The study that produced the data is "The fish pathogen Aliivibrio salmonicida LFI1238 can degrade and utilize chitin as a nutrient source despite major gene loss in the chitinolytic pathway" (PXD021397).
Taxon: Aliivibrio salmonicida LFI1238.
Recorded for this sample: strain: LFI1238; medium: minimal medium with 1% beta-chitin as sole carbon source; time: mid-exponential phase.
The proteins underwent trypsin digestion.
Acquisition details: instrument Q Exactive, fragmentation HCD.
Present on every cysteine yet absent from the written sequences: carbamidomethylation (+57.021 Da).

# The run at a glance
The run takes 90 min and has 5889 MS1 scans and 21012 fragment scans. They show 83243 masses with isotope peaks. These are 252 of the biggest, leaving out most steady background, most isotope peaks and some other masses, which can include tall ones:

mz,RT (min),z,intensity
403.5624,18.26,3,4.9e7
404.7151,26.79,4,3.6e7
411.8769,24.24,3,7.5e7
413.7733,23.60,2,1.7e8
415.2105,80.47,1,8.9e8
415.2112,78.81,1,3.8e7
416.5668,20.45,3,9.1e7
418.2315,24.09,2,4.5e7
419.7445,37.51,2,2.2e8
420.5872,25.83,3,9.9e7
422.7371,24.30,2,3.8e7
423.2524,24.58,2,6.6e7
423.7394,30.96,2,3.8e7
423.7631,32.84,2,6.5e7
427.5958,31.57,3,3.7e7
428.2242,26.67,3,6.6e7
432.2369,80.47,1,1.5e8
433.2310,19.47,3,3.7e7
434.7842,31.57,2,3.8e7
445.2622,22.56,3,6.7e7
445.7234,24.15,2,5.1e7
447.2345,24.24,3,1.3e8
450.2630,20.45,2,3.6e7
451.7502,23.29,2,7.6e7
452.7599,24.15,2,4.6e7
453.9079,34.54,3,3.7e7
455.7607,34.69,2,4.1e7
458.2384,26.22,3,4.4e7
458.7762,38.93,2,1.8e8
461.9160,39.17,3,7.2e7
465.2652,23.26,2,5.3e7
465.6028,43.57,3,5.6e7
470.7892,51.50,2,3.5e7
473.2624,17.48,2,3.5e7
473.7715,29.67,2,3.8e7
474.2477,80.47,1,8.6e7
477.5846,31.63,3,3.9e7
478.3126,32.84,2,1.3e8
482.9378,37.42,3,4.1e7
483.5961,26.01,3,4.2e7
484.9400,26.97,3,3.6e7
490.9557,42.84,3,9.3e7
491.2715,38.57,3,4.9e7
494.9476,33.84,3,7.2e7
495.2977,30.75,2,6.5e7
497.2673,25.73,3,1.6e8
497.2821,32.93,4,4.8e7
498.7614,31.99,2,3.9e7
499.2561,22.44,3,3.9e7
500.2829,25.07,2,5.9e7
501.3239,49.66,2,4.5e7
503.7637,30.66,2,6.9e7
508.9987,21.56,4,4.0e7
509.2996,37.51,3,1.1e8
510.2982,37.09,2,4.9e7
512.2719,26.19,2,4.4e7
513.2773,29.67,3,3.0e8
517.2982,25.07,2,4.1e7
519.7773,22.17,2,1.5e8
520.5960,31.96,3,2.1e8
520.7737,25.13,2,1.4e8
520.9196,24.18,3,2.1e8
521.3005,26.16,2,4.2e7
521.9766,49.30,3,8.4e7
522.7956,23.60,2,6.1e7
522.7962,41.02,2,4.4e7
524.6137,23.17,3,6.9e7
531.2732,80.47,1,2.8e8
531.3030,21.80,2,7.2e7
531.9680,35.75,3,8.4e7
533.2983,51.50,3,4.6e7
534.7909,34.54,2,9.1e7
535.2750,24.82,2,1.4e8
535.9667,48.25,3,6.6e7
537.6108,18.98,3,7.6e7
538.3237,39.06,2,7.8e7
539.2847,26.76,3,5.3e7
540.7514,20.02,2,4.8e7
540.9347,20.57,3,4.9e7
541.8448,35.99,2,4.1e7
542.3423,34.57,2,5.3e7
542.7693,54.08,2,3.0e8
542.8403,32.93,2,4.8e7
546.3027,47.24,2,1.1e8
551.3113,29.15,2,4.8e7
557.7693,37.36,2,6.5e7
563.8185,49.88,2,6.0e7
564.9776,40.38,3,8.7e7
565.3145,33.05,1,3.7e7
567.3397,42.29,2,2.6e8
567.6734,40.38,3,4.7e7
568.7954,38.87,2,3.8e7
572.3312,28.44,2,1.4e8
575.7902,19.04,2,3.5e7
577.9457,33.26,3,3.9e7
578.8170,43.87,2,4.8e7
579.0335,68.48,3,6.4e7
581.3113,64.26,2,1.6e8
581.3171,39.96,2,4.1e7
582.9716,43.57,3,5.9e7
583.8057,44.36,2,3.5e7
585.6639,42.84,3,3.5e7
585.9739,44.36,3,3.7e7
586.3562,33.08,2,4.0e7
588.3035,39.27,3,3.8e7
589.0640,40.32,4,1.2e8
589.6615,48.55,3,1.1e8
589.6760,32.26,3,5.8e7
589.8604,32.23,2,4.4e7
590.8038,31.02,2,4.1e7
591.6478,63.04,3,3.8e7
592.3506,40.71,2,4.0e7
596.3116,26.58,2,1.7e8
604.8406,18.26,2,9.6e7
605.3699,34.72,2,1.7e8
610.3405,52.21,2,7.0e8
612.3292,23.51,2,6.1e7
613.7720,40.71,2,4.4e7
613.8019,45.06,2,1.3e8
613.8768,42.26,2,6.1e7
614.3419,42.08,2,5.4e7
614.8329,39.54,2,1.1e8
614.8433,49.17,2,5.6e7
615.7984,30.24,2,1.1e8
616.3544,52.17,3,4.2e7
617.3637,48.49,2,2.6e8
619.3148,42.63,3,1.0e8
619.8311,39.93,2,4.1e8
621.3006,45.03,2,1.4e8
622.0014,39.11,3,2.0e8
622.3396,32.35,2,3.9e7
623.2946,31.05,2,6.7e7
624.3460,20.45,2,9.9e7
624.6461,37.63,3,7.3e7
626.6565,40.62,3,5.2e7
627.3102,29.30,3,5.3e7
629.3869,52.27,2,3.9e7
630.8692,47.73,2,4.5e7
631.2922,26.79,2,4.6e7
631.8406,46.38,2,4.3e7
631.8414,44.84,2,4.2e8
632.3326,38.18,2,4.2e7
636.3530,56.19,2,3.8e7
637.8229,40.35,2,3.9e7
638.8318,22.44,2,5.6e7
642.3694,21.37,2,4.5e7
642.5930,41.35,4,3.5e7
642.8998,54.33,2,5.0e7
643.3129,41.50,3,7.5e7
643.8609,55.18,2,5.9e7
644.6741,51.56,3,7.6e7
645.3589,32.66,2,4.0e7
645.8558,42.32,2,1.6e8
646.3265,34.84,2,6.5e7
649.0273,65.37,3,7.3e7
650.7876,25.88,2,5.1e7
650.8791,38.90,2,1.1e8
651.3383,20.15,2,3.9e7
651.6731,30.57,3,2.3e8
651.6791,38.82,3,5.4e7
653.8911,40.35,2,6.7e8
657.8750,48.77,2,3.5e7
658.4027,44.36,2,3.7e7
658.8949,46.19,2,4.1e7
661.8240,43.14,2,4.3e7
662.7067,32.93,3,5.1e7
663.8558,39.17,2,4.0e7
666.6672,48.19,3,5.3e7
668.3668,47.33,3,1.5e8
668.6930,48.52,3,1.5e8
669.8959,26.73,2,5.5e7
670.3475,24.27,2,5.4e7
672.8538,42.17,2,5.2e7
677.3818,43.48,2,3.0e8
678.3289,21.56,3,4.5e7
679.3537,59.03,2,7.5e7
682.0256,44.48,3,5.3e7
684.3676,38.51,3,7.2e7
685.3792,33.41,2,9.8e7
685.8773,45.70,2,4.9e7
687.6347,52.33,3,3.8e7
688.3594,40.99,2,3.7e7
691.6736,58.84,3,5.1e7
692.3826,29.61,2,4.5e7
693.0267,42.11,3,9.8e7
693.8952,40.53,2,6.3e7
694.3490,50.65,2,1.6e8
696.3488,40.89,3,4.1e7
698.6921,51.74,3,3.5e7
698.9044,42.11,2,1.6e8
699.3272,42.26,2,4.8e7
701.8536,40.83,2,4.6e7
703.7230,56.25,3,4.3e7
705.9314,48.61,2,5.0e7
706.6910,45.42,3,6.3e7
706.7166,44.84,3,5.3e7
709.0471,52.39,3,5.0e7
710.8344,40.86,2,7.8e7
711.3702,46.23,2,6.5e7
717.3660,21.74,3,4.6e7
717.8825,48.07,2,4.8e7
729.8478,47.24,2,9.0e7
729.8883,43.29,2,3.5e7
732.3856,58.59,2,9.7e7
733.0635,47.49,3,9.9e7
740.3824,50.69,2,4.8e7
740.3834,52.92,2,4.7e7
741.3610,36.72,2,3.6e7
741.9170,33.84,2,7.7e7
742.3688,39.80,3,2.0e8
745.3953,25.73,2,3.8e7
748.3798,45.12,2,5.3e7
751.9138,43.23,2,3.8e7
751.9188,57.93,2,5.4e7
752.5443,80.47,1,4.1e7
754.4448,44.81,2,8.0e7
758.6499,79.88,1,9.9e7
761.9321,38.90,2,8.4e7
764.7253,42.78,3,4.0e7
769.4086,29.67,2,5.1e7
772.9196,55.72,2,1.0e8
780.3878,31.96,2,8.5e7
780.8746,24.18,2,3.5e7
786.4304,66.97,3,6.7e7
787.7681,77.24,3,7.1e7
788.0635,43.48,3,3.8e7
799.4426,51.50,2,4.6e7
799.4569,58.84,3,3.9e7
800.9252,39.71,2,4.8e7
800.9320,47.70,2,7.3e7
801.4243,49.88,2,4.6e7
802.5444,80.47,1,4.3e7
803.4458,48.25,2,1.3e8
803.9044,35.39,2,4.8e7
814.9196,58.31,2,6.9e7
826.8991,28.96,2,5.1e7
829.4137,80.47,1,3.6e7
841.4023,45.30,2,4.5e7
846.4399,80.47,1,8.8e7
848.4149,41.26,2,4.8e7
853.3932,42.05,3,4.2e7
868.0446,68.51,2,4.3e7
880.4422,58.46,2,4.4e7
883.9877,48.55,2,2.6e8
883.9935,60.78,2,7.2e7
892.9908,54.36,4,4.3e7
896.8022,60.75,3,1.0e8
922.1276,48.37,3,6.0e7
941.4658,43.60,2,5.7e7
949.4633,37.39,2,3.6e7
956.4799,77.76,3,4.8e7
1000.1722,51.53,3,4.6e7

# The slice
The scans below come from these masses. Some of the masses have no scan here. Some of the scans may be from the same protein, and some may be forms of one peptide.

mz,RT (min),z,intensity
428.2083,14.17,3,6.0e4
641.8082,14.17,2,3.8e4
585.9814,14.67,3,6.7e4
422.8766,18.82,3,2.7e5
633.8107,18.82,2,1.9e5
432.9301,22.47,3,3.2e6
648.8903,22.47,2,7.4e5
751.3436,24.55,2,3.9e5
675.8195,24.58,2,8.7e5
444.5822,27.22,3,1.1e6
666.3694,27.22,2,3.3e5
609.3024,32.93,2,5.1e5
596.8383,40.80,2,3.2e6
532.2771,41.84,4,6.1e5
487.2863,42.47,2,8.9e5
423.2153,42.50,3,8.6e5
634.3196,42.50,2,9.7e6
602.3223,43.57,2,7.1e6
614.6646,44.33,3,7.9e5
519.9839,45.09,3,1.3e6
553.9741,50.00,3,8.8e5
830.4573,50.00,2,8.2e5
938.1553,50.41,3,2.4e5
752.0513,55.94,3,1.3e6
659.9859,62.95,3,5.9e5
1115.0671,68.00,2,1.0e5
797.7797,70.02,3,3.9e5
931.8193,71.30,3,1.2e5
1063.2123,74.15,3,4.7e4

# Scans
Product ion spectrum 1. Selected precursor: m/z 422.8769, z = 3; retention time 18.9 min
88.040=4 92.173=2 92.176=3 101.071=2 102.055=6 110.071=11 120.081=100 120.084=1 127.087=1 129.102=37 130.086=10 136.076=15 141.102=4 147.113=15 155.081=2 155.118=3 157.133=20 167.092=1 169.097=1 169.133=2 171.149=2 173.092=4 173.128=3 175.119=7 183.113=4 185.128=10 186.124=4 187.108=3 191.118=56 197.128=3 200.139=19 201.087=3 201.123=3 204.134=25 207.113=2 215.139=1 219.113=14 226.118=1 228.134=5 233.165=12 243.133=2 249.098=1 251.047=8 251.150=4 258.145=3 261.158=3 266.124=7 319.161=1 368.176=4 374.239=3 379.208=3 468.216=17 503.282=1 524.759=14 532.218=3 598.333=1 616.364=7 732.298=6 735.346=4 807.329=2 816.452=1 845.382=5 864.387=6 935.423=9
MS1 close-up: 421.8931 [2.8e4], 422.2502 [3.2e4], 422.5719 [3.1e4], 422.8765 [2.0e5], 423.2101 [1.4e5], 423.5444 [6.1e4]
Interpretation: AFIAEMREDGK
Match confidence: high, 99%
Next best: -
Matched peaks: {"88.040": "D immonium", "102.055": "E immonium", "120.081": "F immonium", "129.102": "y1-H2O", "130.086": "y1-NH3", "147.113": "y1", "157.133": "internal IA-CO", "173.092": "internal AE-CO", "185.128": "internal IA", "186.124": "y2-H2O", "187.108": "y2-NH3", "191.118": "a2", "201.087": "internal AE", "204.134": "y2", "219.113": "b2", "233.165": "internal FI-CO", "261.158": "internal FI", "319.161": "y3", "368.176": "y6 2+", "468.216": "y8 2+", "524.759": "y9 2+", "532.218": "internal MRED", "735.346": "y6", "864.387": "y7", "935.423": "y8"}

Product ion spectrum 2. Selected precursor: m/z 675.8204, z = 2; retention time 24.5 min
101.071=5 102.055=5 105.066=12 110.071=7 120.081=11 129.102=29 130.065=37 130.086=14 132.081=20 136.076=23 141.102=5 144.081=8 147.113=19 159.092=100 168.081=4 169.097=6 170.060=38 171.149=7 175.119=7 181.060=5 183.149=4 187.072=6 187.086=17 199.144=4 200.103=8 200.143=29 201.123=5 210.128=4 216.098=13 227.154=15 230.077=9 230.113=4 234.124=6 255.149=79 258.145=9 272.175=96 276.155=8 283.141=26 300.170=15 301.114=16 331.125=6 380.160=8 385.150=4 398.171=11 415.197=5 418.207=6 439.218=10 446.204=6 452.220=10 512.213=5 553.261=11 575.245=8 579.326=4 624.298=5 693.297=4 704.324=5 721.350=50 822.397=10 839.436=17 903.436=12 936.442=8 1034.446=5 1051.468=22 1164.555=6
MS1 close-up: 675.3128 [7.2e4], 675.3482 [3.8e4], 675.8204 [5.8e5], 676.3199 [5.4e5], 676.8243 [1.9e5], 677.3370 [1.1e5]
Interpretation: WLDNTPANYEK
Match confidence: high, 99%
Next best: -
Matched peaks: {"102.055": "E immonium", "129.102": "y1-H2O", "130.086": "y1-NH3", "136.076": "Y immonium", "141.102": "internal PA-CO", "147.113": "y1", "159.092": "W immonium", "169.097": "internal PA", "216.098": "internal NT", "230.077": "internal DN", "258.145": "y2-H2O", "272.175": "a2", "276.155": "y2", "283.141": "internal PAN", "300.170": "b2", "331.125": "internal DNT", "415.197": "b3", "439.218": "y3", "446.204": "internal PANY", "512.213": "b4-NH3", "553.261": "y4", "575.245": "internal PANYE", "624.298": "y5", "704.324": "y6-NH3", "721.350": "y6", "822.397": "y7", "936.442": "y8", "1034.446": "y9-NH3", "1051.468": "y9", "1164.555": "y10"}

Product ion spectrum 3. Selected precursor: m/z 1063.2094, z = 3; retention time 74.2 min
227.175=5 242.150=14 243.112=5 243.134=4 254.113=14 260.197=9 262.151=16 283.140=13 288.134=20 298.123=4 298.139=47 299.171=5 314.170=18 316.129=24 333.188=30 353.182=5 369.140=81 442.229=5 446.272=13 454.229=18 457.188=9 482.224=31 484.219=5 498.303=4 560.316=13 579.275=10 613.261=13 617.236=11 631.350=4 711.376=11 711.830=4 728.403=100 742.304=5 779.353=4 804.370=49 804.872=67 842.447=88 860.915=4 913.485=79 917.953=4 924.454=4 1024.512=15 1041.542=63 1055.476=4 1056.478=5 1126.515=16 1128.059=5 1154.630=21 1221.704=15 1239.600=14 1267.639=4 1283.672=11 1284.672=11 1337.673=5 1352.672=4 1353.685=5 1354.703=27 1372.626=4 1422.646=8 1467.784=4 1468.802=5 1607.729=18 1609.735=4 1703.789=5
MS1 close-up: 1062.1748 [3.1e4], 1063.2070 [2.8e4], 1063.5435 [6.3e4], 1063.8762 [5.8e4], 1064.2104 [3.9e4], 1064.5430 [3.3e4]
Interpretation: not identified

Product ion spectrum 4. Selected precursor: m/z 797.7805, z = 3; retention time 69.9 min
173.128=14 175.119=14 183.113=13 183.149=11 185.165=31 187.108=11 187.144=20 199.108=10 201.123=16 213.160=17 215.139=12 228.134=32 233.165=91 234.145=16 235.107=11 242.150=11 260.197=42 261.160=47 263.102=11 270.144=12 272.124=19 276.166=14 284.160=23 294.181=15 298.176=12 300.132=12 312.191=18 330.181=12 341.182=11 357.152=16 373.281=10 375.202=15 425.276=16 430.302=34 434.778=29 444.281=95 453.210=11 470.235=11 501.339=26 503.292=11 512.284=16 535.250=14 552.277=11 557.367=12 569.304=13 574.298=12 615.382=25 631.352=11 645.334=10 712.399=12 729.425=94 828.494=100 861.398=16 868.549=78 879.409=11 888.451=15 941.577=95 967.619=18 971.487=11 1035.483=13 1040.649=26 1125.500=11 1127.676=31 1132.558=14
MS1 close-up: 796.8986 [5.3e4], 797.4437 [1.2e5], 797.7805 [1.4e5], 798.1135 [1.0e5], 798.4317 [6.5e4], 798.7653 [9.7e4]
Interpretation: LFSTVDSELGTLSVLVNNAGILK isolated at M+1
Match confidence: high, 99%
Next best: -
Matched peaks: {"173.128": "internal TV-CO", "183.113": "internal TV-H2O", "185.165": "internal VL-CO", "187.108": "internal SV", "187.144": "y3 2+", "201.123": "internal TV", "213.160": "internal VL", "215.139": "internal TL", "233.165": "a2", "235.107": "internal FS", "242.150": "internal AGI", "260.197": "y2", "261.160": "b2", "300.132": "internal NNA", "330.181": "b3-H2O", "357.152": "internal NNAG", "373.281": "y3", "430.302": "y4", "501.339": "y5", "615.382": "y6", "712.399": "y7-NH3", "729.425": "y7", "828.494": "y8", "861.398": "b8-H2O", "879.409": "b8", "941.577": "y9", "1040.649": "y10", "1127.676": "y11", "1132.558": "b11-H2O"}

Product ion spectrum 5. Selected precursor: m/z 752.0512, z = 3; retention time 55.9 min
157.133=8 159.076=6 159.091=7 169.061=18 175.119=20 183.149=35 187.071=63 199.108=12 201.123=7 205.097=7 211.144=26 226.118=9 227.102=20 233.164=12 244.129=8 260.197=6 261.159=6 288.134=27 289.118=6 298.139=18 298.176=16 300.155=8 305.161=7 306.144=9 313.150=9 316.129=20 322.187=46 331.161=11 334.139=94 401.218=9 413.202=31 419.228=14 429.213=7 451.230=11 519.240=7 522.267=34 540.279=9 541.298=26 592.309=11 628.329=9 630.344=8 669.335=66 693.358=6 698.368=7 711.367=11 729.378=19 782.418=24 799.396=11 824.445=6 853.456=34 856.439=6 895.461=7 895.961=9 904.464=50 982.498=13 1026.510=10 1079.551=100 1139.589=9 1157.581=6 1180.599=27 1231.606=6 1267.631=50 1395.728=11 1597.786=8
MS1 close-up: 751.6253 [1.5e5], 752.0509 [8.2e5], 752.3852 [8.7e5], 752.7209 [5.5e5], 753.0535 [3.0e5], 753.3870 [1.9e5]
Interpretation: EGFLPLSDKSTPEAIFAEFR
Match confidence: high, 99%
Next best: -
Matched peaks: {"159.076": "a2", "169.061": "b2-H2O", "175.119": "y1", "183.149": "internal LP-CO", "187.071": "b2", "199.108": "internal TP", "201.123": "internal LS", "205.097": "internal GF", "211.144": "internal LP", "226.118": "y3 2+", "227.102": "internal PE", "233.164": "internal FL-CO", "244.129": "internal DK", "261.159": "internal FL", "298.139": "internal PEA", "298.176": "internal PLS", "305.161": "y2-NH3", "306.144": "a3", "313.150": "internal SDK-H2O", "316.129": "b3-H2O", "322.187": "y2", "331.161": "internal SDK", "334.139": "b3", "413.202": "internal PLSD", "429.213": "b4-H2O", "451.230": "y3", "522.267": "y4", "540.279": "y9 2+", "541.298": "internal PLSDK", "628.329": "internal PLSDKS", "669.335": "y5", "698.368": "y12 2+", "782.418": "y6", "799.396": "y14 2+", "853.456": "y7", "895.461": "y16-H2O 2+", "895.961": "y16-H2O 2+ iso1", "904.464": "y16 2+", "982.498": "y8", "1079.551": "y9", "1157.581": "b11-H2O", "1180.599": "y10", "1267.631": "y11", "1395.728": "y12", "1597.786": "y14"}

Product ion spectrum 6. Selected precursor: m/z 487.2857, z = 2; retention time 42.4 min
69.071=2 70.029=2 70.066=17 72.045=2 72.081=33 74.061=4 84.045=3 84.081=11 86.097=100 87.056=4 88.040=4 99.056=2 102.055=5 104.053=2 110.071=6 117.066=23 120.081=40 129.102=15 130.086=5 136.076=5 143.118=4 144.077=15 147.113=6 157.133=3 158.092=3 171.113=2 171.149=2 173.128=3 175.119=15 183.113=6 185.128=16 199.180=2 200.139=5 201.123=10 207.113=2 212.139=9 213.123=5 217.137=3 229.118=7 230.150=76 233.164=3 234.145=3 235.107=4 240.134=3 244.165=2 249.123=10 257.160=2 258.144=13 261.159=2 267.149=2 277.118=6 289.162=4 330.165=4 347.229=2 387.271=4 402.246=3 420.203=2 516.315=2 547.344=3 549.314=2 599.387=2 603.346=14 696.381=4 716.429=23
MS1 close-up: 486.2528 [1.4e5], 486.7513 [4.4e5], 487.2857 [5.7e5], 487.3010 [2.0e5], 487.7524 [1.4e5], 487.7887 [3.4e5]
Interpretation: ASVLAEKQK
Match confidence: fairly high, 90%
Next best: -
Matched peaks: {"72.081": "V immonium", "84.045": "E-H2O immonium", "84.081": "K-NH3 immonium", "86.097": "L/I immonium", "102.055": "E immonium", "129.102": "y1-H2O", "130.086": "y1-NH3", "147.113": "y1", "157.133": "internal LA-CO", "185.128": "internal LA", "230.150": "a3", "240.134": "b3-H2O", "257.160": "y2-H2O", "258.144": "b3", "603.346": "y5", "716.429": "y6"}

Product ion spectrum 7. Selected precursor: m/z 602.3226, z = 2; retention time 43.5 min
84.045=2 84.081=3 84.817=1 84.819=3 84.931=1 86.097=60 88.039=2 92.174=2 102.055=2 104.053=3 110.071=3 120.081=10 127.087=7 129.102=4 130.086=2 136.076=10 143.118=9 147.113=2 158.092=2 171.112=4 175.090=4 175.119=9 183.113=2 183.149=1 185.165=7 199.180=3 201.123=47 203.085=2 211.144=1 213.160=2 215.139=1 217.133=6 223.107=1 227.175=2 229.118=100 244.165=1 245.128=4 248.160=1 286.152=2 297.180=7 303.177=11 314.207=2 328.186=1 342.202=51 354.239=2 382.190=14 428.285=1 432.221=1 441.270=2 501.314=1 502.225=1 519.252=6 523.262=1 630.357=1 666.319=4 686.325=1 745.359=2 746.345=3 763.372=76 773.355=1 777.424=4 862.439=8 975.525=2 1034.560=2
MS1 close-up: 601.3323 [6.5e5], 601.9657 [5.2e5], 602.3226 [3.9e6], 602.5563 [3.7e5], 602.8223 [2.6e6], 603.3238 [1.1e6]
Interpretation: DLLVPFSEQR
Match confidence: high, 99%
Next best: -
Matched peaks: {"84.045": "E-H2O immonium", "86.097": "L/I immonium", "88.039": "a1", "102.055": "E immonium", "120.081": "F immonium", "158.092": "y1-NH3", "175.119": "y1", "185.165": "internal LV-CO", "199.180": "internal LL-CO", "201.123": "a2", "213.160": "internal LV", "217.133": "internal PF-CO", "227.175": "internal LL", "229.118": "b2", "245.128": "internal PF", "286.152": "y2-NH3", "303.177": "y2", "314.207": "a3", "342.202": "b3", "382.190": "y6 2+", "432.221": "y3", "441.270": "b4", "502.225": "y4-NH3", "519.252": "y4", "666.319": "y5", "745.359": "y6-H2O", "746.345": "y6-NH3", "763.372": "y6", "862.439": "y7", "975.525": "y8"}
Further peaks fit a co-eluting peptide: AVSGLFEVLNR (2+), giving b2 171.112, y4 501.314, y5 630.357, y6 777.424, y9 1034.560

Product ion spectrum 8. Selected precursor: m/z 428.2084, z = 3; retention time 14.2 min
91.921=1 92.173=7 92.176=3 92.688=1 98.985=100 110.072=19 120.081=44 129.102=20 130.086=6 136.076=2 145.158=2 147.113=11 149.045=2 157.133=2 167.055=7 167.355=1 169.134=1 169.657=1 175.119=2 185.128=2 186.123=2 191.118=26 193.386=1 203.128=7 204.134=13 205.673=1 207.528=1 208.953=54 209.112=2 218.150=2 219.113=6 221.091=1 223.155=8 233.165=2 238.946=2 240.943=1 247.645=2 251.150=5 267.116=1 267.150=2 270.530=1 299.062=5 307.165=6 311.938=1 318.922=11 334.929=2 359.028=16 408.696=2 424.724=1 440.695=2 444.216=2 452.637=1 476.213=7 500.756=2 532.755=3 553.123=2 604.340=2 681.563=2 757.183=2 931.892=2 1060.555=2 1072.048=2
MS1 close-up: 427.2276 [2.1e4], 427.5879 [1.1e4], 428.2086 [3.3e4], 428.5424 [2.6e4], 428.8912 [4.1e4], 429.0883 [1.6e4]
Against scan 1, the neutral mass is about 15.99 Da heavier. Shared peaks include scan 1's b2, y1 and y2. Shifted by that mass, divided by the ion's charge: that scan's y8 2+ to 476.213, y9 2+ to 532.755.
Interpretation: AFIAEM(+15.99)REDGK
Match confidence: high, 99%
Next best: -
Matched peaks: {"120.081": "F immonium", "129.102": "y1-H2O", "130.086": "y1-NH3", "147.113": "y1", "186.123": "y2-H2O", "191.118": "a2", "204.134": "y2", "219.113": "b2", "408.696": "y7-CH4SO 2+", "440.695": "y7 2+", "444.216": "y8-CH4SO 2+", "476.213": "y8 2+", "500.756": "y9-CH4SO 2+", "532.755": "y9 2+"}

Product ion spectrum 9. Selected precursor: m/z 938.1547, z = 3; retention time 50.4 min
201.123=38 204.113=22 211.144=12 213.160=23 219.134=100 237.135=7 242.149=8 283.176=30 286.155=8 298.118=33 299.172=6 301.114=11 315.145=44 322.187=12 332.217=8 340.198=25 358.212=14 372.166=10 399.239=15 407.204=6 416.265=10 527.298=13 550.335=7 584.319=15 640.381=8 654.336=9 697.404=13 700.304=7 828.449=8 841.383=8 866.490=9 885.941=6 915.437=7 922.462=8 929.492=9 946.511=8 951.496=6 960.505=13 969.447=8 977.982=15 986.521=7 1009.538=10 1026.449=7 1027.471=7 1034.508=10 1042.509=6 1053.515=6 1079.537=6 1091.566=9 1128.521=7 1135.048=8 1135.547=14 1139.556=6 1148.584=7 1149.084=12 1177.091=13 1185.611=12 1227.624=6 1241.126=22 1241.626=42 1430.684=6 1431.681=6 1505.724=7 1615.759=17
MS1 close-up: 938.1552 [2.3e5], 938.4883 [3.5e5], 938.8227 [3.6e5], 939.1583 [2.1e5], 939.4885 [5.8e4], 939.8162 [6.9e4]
Interpretation: IVWQGPGKPLFMTGPATHVYDGQLSI
Match confidence: fairly high, 90%
Next best: -
Matched peaks: {"201.123": "y2-H2O", "213.160": "b2", "219.134": "y2", "283.176": "internal PGK", "299.172": "internal GQL", "301.114": "internal DGQ", "332.217": "y3", "340.198": "internal GPGK", "358.212": "internal PLF", "372.166": "internal WQG", "399.239": "b3", "407.204": "internal PATH", "527.298": "b4", "584.319": "b5", "640.381": "internal PGKPLF", "866.490": "b8", "946.511": "b9-NH3", "951.496": "b18-NH3 2+", "1009.538": "b19 2+", "1148.584": "b21 2+", "1149.084": "b21 2+ iso1", "1177.091": "b22 2+", "1241.126": "b23 2+", "1241.626": "b23 2+ iso1"}

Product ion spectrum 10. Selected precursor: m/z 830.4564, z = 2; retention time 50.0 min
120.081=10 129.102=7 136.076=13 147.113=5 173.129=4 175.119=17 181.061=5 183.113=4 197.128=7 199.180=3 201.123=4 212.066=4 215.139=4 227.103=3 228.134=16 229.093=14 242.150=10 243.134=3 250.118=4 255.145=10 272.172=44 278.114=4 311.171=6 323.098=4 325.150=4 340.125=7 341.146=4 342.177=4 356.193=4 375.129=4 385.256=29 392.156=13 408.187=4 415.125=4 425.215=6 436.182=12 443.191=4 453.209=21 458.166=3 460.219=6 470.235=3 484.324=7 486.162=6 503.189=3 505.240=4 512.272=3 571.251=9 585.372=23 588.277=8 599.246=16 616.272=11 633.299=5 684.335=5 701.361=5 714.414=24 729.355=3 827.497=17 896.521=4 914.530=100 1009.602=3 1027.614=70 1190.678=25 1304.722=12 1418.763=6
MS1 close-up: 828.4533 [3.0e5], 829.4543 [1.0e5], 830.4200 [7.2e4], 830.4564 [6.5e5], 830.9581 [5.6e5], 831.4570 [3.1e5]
Interpretation: GALNNYISLETVLPR
Match confidence: high, 99%
Next best: -
Matched peaks: {"136.076": "Y immonium", "173.129": "internal IS-CO", "175.119": "y1", "183.113": "internal IS-H2O", "201.123": "internal IS", "215.139": "internal LE-CO", "228.134": "internal LN", "229.093": "internal NN", "242.150": "b3", "243.134": "internal LE", "250.118": "internal NY-CO", "255.145": "y2-NH3", "272.172": "y2", "278.114": "internal NY", "342.177": "internal LNN", "356.193": "b4", "385.256": "y3", "392.156": "internal NNY", "453.209": "b5-NH3", "470.235": "b5", "484.324": "y4", "505.240": "internal LNNY", "585.372": "y5", "616.272": "b6-NH3", "633.299": "b6", "714.414": "y6", "729.355": "b7-NH3", "827.497": "y7", "896.521": "y8-H2O", "914.530": "y8", "1009.602": "y9-H2O", "1027.614": "y9", "1190.678": "y10", "1304.722": "y11", "1418.763": "y12"}

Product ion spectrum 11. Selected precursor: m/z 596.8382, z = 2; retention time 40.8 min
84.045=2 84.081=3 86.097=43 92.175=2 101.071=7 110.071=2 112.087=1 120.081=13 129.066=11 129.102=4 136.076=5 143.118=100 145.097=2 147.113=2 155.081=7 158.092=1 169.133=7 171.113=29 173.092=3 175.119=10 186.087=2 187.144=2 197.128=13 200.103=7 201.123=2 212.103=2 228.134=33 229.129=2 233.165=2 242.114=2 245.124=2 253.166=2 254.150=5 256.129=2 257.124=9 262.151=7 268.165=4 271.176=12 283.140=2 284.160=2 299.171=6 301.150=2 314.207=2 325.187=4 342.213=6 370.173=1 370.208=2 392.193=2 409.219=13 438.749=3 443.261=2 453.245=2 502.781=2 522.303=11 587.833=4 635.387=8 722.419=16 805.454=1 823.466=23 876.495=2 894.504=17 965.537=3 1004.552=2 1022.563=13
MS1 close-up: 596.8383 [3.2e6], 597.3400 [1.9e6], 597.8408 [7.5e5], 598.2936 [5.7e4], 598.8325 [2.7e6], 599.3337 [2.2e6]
Interpretation: GIGAATSLLFSR
Match confidence: high, 99%
Next best: -
Matched peaks: {"86.097": "L/I immonium", "101.071": "internal GA-CO", "112.087": "R-NH3 immonium", "120.081": "F immonium", "129.066": "internal GA", "143.118": "a2", "145.097": "internal AT-CO", "155.081": "internal AT-H2O", "158.092": "y1-NH3", "171.113": "b2", "173.092": "internal AT", "175.119": "y1", "200.103": "internal GAA", "201.123": "internal SL", "228.134": "b3", "245.124": "y2-NH3", "262.151": "y2", "271.176": "a4", "299.171": "b4", "301.150": "internal GAAT", "314.207": "internal SLL", "342.213": "a5", "370.208": "b5", "392.193": "y3-NH3", "409.219": "y3", "438.749": "y8-H2O 2+", "453.245": "b6-H2O", "502.781": "y10-H2O 2+", "522.303": "y4", "587.833": "p-H2O 2+", "635.387": "y5", "722.419": "y6", "805.454": "y7-H2O", "823.466": "y7", "876.495": "y8-H2O", "894.504": "y8", "965.537": "y9", "1004.552": "y10-H2O", "1022.563": "y10"}

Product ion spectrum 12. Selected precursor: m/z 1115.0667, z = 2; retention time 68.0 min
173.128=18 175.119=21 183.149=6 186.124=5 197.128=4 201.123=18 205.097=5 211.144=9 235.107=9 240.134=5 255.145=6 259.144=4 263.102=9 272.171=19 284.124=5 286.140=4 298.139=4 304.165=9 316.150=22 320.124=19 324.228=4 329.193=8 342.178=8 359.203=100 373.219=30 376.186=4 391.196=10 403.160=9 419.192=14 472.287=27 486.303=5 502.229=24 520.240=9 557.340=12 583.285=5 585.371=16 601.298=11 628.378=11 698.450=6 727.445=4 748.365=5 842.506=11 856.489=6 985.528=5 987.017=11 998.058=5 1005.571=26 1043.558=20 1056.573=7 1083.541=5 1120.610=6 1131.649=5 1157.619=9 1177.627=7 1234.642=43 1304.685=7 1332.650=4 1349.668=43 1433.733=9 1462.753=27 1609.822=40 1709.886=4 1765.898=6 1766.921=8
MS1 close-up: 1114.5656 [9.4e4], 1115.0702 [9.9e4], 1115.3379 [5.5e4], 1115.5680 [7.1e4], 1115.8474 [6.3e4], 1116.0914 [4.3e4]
Interpretation: TVDFGVFLDGGDYGSILLPSR isolated at M+1
Match confidence: high, 99%
Next best: -
Matched peaks: {"173.128": "a2", "175.119": "y1", "183.149": "internal LP-CO", "201.123": "b2", "205.097": "internal FG", "211.144": "internal LP", "235.107": "internal DF-CO", "263.102": "internal DF", "286.140": "internal LDG", "298.139": "b3-H2O", "304.165": "internal FGV", "316.150": "b3", "320.124": "internal DFG", "324.228": "internal LLP", "342.178": "y3-NH3", "359.203": "y3", "376.186": "internal FLD", "419.192": "internal VDFG", "472.287": "y4", "502.229": "b5-H2O", "520.240": "b5", "585.371": "y5", "601.298": "b6-H2O", "698.450": "y6", "748.365": "b7-H2O", "842.506": "y8", "1005.571": "y9", "1177.627": "y11", "1234.642": "y12", "1332.650": "y13-NH3", "1349.668": "y13", "1462.753": "y14", "1609.822": "y15", "1765.898": "y17"}

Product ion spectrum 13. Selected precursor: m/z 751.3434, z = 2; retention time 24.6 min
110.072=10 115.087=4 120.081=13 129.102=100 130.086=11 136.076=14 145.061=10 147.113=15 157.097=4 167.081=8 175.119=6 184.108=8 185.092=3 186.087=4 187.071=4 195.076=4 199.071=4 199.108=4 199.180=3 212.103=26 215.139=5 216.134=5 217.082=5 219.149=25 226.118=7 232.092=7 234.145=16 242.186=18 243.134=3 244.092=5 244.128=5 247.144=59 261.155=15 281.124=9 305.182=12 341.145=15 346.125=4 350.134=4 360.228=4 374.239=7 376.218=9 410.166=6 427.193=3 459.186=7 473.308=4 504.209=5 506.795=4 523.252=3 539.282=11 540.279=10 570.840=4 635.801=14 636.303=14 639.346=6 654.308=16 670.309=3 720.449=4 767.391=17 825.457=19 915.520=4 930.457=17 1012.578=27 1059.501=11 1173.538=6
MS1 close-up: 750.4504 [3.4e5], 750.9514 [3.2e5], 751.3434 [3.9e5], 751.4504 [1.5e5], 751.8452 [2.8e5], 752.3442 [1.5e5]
Interpretation: SGSPNEYIDYAASK
Match confidence: high, 99%
Next best: -
Matched peaks: {"129.102": "y1-H2O", "130.086": "y1-NH3", "136.076": "Y immonium", "145.061": "b2", "147.113": "y1", "216.134": "y2-H2O", "232.092": "b3", "234.145": "y2", "305.182": "y3", "341.145": "internal PNE", "350.134": "internal DYA", "376.218": "y4", "504.209": "internal PNEY", "539.282": "y5", "635.801": "y11 2+", "636.303": "y6-H2O", "654.308": "y6", "670.309": "y12-H2O 2+", "767.391": "y7", "930.457": "y8", "1059.501": "y9", "1173.538": "y10"}
Further peaks fit a co-eluting peptide: VFIKPGTGNIVINK (2+), giving b2 247.144, y2 261.155, b3 360.228, y3 374.239, y4 473.308, y9 915.520, y10 1012.578

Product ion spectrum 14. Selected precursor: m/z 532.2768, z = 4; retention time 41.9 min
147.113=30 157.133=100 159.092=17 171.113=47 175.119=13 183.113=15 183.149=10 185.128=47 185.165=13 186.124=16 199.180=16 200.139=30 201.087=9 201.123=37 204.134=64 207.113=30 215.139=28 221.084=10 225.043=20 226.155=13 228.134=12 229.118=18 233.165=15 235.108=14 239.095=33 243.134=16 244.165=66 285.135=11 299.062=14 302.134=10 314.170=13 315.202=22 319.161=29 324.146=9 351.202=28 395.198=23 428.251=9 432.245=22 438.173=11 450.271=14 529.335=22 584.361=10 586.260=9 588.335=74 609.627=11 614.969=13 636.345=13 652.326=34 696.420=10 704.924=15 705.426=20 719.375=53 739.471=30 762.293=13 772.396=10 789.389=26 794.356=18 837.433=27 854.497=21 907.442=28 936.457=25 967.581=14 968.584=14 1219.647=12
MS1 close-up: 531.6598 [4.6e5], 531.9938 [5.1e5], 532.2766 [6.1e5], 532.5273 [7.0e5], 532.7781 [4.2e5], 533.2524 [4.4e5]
Interpretation: AVINGEHWGLIFHSDVFGK
Match confidence: high, 99%
Next best: -
Matched peaks: {"147.113": "y1", "159.092": "W immonium", "171.113": "b2", "186.124": "y2-H2O", "204.134": "y2", "302.134": "internal SDV", "351.202": "y3", "395.198": "y7 2+", "438.173": "internal NGEH", "450.271": "y4", "614.969": "y16 3+", "652.326": "y6", "772.396": "b14-H2O 2+", "789.389": "y7", "907.442": "b8", "936.457": "y8", "1219.647": "y11"}
Further peaks fit a co-eluting peptide: ALEIAKLDPITLAPK (3+), giving b2 185.128, y2 244.165, b3 314.170, y3 315.202, y5 529.335, b7 739.471, b8 854.497, y9 967.581

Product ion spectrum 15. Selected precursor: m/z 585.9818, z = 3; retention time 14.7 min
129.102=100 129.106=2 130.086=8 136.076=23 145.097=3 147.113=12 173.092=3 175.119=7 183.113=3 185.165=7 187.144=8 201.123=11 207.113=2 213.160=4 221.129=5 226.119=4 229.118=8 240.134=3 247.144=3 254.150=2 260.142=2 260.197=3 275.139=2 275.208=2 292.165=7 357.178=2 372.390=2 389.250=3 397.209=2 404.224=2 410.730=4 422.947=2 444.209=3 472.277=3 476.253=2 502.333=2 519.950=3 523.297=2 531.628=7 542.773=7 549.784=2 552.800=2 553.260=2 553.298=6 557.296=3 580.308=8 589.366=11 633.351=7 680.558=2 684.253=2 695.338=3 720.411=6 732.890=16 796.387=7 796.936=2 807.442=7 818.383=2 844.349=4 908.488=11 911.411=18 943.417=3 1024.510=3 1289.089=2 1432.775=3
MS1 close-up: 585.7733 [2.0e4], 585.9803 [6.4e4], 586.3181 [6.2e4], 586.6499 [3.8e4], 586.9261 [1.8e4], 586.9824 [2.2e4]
Interpretation: unidentified

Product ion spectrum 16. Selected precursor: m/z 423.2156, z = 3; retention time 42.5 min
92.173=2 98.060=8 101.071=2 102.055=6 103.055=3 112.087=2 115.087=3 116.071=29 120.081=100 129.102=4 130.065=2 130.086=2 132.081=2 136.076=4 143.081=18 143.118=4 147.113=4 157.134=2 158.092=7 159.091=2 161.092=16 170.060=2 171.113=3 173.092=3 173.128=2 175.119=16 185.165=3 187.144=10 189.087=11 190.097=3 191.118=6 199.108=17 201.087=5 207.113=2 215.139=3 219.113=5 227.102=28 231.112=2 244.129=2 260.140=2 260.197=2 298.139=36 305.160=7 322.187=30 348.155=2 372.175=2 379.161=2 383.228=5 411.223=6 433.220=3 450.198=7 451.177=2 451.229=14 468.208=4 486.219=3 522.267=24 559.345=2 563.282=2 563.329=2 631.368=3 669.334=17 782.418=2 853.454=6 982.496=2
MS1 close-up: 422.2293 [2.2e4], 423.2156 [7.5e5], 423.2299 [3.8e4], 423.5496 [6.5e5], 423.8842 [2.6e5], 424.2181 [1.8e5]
Compared with scan 5, the neutral mass is about 986.51 Da lighter. The peaks in common include scan 5's y1, y2, y3, y4, y5, y6, y7 and y8.
Interpretation: STPEAIFAEFR
Match confidence: high, 99%
Next best: -
Matched peaks: {"102.055": "E immonium", "112.087": "R-NH3 immonium", "120.081": "F immonium", "158.092": "y1-NH3", "161.092": "a2", "171.113": "internal TP-CO", "173.092": "internal EA-CO", "175.119": "y1", "189.087": "b2", "191.118": "internal FA-CO", "199.108": "internal TP", "201.087": "internal EA", "219.113": "internal FA", "227.102": "internal PE", "298.139": "internal PEA", "305.160": "y2-NH3", "322.187": "y2", "348.155": "internal FAE", "411.223": "internal PEAI", "433.220": "y3-H2O", "451.229": "y3", "468.208": "b5-H2O", "486.219": "b5", "522.267": "y4", "669.334": "y5", "782.418": "y6", "853.454": "y7", "982.496": "y8"}

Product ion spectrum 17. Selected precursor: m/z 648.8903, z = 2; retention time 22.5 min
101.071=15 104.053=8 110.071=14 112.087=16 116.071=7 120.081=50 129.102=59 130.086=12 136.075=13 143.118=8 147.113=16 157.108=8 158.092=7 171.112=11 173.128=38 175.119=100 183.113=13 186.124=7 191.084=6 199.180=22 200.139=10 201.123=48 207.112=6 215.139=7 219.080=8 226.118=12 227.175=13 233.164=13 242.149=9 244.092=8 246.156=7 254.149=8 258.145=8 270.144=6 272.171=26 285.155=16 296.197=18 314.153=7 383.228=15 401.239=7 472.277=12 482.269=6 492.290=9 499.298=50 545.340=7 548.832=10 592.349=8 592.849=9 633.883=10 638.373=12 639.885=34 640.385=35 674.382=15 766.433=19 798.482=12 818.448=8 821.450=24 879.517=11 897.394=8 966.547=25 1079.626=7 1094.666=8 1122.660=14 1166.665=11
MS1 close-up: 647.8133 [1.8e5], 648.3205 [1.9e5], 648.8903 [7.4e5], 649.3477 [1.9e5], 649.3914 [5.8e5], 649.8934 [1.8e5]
Interpretation: ISLSLQRPGVAR
Match confidence: high, 99%
Next best: -
Matched peaks: {"101.071": "Q immonium", "112.087": "R-NH3 immonium", "143.118": "internal VA-CO", "157.108": "y1-H2O", "158.092": "y1-NH3", "171.112": "internal VA", "173.128": "a2", "175.119": "y1", "183.113": "b2-H2O", "201.123": "b2", "242.149": "internal LQ", "246.156": "y2", "254.149": "internal PGV", "296.197": "b3-H2O", "383.228": "b4-H2O", "401.239": "b4", "482.269": "y5-NH3", "492.290": "y9 2+", "499.298": "y5", "548.832": "y10 2+", "592.349": "y11 2+", "592.849": "y11 2+ iso1", "638.373": "y6-NH3", "639.885": "p-H2O 2+", "640.385": "p-H2O 2+ iso1", "766.433": "y7-NH3", "798.482": "b7", "879.517": "y8-NH3", "966.547": "y9-NH3", "1079.626": "y10-NH3", "1094.666": "a11", "1122.660": "b11", "1166.665": "y11-NH3"}

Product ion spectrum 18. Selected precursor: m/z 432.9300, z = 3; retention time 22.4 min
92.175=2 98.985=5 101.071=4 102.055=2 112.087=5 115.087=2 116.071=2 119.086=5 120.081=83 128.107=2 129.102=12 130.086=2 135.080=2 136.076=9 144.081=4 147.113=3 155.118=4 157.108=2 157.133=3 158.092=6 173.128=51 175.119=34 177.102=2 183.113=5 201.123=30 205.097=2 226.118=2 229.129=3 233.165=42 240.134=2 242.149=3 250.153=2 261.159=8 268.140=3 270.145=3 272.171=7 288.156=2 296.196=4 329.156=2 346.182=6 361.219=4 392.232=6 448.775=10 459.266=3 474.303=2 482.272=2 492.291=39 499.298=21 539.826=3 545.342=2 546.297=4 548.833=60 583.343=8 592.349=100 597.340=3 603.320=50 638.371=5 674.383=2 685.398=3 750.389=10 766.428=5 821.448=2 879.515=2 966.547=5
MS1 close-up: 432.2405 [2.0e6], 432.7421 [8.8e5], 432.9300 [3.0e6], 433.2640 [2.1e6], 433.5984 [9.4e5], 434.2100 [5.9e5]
The same neutral mass as scan 17, at another charge and at about the same time. Recurring here: that scan's b2, y1, y5, y9 2+, y10 2+ and y11 2+.
Interpretation: ISLSLQRPGVAR
Match confidence: high, 99%
Next best: -
Matched peaks: {"101.071": "Q immonium", "112.087": "R-NH3 immonium", "157.108": "y1-H2O", "158.092": "y1-NH3", "173.128": "a2", "175.119": "y1", "183.113": "b2-H2O", "201.123": "b2", "229.129": "y2-NH3", "242.149": "internal LQ", "250.153": "y5 2+", "270.145": "internal SLS-H2O", "288.156": "internal SLS", "296.196": "b3-H2O", "392.232": "y7 2+", "448.775": "y8 2+", "482.272": "y5-NH3", "492.291": "y9 2+", "499.298": "y5", "539.826": "y10-H2O 2+", "548.833": "y10 2+", "583.343": "y11-H2O 2+", "592.349": "y11 2+", "638.371": "y6-NH3", "766.428": "y7-NH3", "879.515": "y8-NH3", "966.547": "y9-NH3"}
Further peaks fit a co-eluting peptide: LFGSIGNR (2+), giving b2 261.159, y3 346.182, y4 459.266, y5 546.297, y6 603.320, y7 750.389

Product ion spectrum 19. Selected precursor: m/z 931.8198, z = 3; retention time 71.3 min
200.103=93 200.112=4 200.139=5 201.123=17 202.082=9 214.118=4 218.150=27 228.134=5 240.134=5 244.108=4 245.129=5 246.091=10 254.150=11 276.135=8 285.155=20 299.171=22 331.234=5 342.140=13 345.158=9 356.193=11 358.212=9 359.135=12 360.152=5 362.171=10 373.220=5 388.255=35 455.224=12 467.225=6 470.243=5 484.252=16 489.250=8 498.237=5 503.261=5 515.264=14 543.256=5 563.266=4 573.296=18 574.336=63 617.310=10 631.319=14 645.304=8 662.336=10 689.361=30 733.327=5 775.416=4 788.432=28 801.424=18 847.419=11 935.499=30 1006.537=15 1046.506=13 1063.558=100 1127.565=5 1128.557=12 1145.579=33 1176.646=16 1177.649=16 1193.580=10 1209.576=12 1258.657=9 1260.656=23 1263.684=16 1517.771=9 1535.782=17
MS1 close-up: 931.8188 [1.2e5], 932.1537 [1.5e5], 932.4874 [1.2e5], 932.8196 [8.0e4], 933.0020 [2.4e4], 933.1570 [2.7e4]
Interpretation: AQVGQFGLMNVIGTNSIGAFVDWGIAK
Match confidence: high, 99%
Next best: -
Matched peaks: {"200.103": "b2", "200.139": "y2-H2O", "201.123": "y2-NH3", "202.082": "internal NS", "214.118": "internal NV", "218.150": "y2", "228.134": "internal QV", "244.108": "internal WG", "246.091": "internal MN", "276.135": "internal QF", "285.155": "internal QVG", "299.171": "b3", "331.234": "y3", "345.158": "internal MNV", "356.193": "b4", "359.135": "internal DWG", "360.152": "internal GTNS", "362.171": "internal FVD", "388.255": "y4", "467.225": "b5-NH3", "484.252": "b5", "574.336": "y5", "631.319": "b6", "689.361": "y6", "788.432": "y7", "801.424": "b8", "935.499": "y8", "1006.537": "y9", "1046.506": "b10", "1063.558": "y10", "1127.565": "b11-H2O", "1128.557": "b11-NH3", "1145.579": "b11", "1176.646": "y11", "1177.649": "y11 iso1", "1258.657": "b12", "1263.684": "y12", "1517.771": "y15-H2O", "1535.782": "y15"}

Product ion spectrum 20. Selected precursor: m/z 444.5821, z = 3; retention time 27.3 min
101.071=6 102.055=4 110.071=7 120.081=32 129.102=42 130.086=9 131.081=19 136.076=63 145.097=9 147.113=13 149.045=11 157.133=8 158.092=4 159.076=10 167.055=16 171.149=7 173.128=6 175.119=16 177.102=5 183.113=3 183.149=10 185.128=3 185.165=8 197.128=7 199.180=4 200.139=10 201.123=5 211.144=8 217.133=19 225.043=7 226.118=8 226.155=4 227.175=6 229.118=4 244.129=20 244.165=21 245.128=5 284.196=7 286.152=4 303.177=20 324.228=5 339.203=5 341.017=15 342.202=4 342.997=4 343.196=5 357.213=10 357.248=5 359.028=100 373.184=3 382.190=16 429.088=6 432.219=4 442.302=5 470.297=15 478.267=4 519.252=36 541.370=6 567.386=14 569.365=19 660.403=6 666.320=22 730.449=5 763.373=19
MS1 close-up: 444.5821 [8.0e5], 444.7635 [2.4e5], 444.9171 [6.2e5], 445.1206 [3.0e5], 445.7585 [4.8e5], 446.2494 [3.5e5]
Compared with scan 7, this peptide measures about 128.09 Da heavier. Recurring here: that scan's y1, y2, y3, y4, y5, y6 and y6 2+. Shifted by that mass: that scan's b2 to 357.213 (b3 here), b3 to 470.297 (b4 here), b4 to 569.365 (b5 here).
Interpretation: KDLLVPFSEQR
Match confidence: high, 99%
Next best: -
Matched peaks: {"101.071": "Q immonium", "102.055": "E immonium", "120.081": "F immonium", "158.092": "y1-NH3", "175.119": "y1", "226.118": "b2-H2O", "244.129": "b2", "286.152": "y2-NH3", "303.177": "y2", "339.203": "b3-H2O", "342.202": "internal DLL", "357.213": "b3", "373.184": "y6-H2O 2+", "382.190": "y6 2+", "432.219": "y3", "442.302": "a4", "470.297": "b4", "519.252": "y4", "541.370": "a5", "569.365": "b5", "666.320": "y5", "763.373": "y6"}

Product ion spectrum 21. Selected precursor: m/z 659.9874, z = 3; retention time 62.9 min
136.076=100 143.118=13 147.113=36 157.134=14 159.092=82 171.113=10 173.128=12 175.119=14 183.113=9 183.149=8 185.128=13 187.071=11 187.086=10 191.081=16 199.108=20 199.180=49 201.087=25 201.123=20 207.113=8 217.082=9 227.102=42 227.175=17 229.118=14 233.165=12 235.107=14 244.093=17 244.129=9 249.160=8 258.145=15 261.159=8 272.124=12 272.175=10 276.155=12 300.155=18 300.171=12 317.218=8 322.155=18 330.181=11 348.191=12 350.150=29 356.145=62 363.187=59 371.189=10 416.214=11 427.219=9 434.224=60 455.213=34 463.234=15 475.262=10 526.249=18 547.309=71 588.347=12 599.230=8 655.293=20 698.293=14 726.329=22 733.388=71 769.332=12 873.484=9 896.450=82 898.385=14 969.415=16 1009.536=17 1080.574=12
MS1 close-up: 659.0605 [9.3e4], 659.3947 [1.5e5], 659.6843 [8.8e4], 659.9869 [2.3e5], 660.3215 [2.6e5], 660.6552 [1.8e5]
Interpretation: GGEPEEVAEAIYWLASEK
Match confidence: high, 99%
Next best: -
Matched peaks: {"136.076": "Y immonium", "143.118": "internal VA-CO", "147.113": "y1", "157.134": "internal AI-CO", "159.092": "W immonium", "171.113": "internal VA", "185.128": "internal AI", "187.071": "internal GE", "199.108": "internal EP-CO", "201.087": "internal AE", "201.123": "internal EV-CO", "217.082": "internal SE", "227.102": "internal EP", "229.118": "internal EV", "244.093": "b3", "258.145": "y2-H2O", "272.124": "internal AEA", "272.175": "internal WL-CO", "276.155": "y2", "300.155": "internal EVA", "300.171": "internal WL", "322.155": "internal YW-CO", "348.191": "internal AIY", "350.150": "internal YW", "356.145": "internal EPE", "363.187": "y3", "416.214": "y4-H2O", "434.224": "y4", "455.213": "internal PEEV", "463.234": "internal IYW", "526.249": "internal PEEVA", "547.309": "y5", "599.230": "b6", "655.293": "internal PEEVAE", "698.293": "b7", "733.388": "y6", "769.332": "b8", "896.450": "y7", "898.385": "b9", "969.415": "b10", "1009.536": "y8", "1080.574": "y9"}

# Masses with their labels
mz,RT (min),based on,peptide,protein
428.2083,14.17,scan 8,AFIAEM(+15.99)REDGK,S1 motif domain-containing protein (B6EMZ9)
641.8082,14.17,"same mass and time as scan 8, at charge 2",AFIAEM(+15.99)REDGK,S1 motif domain-containing protein (B6EMZ9)
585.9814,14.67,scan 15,unknown,-
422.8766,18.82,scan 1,AFIAEMREDGK,S1 motif domain-containing protein (B6EMZ9)
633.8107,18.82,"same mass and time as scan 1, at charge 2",AFIAEMREDGK,S1 motif domain-containing protein (B6EMZ9)
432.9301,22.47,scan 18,ISLSLQRPGVAR,S1 motif domain-containing protein (B6EMZ9)
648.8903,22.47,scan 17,ISLSLQRPGVAR,S1 motif domain-containing protein (B6EMZ9)
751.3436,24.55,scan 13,SGSPNEYIDYAASK,3-oxoacyl-[acyl-carrier-protein] reductase FabG (B6EL67)
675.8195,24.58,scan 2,WLDNTPANYEK,S1 motif domain-containing protein (B6EMZ9)
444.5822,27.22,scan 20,KDLLVPFSEQR,S1 motif domain-containing protein (B6EMZ9)
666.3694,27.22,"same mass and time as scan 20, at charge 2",KDLLVPFSEQR,S1 motif domain-containing protein (B6EMZ9)
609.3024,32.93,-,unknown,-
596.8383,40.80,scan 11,GIGAATSLLFSR,3-oxoacyl-[acyl-carrier-protein] reductase FabG (B6EL67)
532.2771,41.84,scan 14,AVINGEHWGLIFHSDVFGK,S1 motif domain-containing protein (B6EMZ9)
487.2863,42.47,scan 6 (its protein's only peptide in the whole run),ASVLAEKQK,"Binding-protein-dependent transport system,inner membrane component (B6EP56) (rests on one peptide)"
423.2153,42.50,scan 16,STPEAIFAEFR,S1 motif domain-containing protein (B6EMZ9)
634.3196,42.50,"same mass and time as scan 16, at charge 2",STPEAIFAEFR,S1 motif domain-containing protein (B6EMZ9)
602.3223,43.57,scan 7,DLLVPFSEQR,S1 motif domain-containing protein (B6EMZ9)
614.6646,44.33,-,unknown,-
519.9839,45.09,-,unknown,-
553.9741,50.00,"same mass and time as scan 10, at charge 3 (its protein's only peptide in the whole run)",GALNNYISLETVLPR,Exported protein (B6EHY8) (rests on one peptide)
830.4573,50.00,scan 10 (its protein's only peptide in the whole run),GALNNYISLETVLPR,Exported protein (B6EHY8) (rests on one peptide)
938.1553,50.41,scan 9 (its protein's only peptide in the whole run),IVWQGPGKPLFMTGPATHVYDGQLSI,dapF (rests on one peptide)
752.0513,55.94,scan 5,EGFLPLSDKSTPEAIFAEFR,S1 motif domain-containing protein (B6EMZ9)
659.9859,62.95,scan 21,GGEPEEVAEAIYWLASEK,3-oxoacyl-[acyl-carrier-protein] reductase FabG (B6EL67)
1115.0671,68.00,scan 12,TVDFGVFLDGGDYGSILLPSR isolated at M+1,S1 motif domain-containing protein (B6EMZ9)
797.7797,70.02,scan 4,LFSTVDSELGTLSVLVNNAGILK isolated at M+1,3-oxoacyl-[acyl-carrier-protein] reductase FabG (B6EL67)
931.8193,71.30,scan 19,AQVGQFGLMNVIGTNSIGAFVDWGIAK,S1 motif domain-containing protein (B6EMZ9)
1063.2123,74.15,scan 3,unknown,-

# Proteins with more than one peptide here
- Scans 1, 2, 5, 7, 8, 12, 14, 16, 17, 18, 19 and 20: 10 peptides of S1 motif domain-containing protein (VSAL_I1724, B6EMZ9). These scans cover residues 39-59, 92-129, 160-170, 188-206, 215-237 and 253-272 of its 301 residues.
- Scans 4, 11, 13 and 21: 4 peptides of 3-oxoacyl-[acyl-carrier-protein] reductase FabG (VSAL_I1482, B6EL67). These scans cover residues 15-26, 72-94, 150-163 and 218-235 of its 250 residues.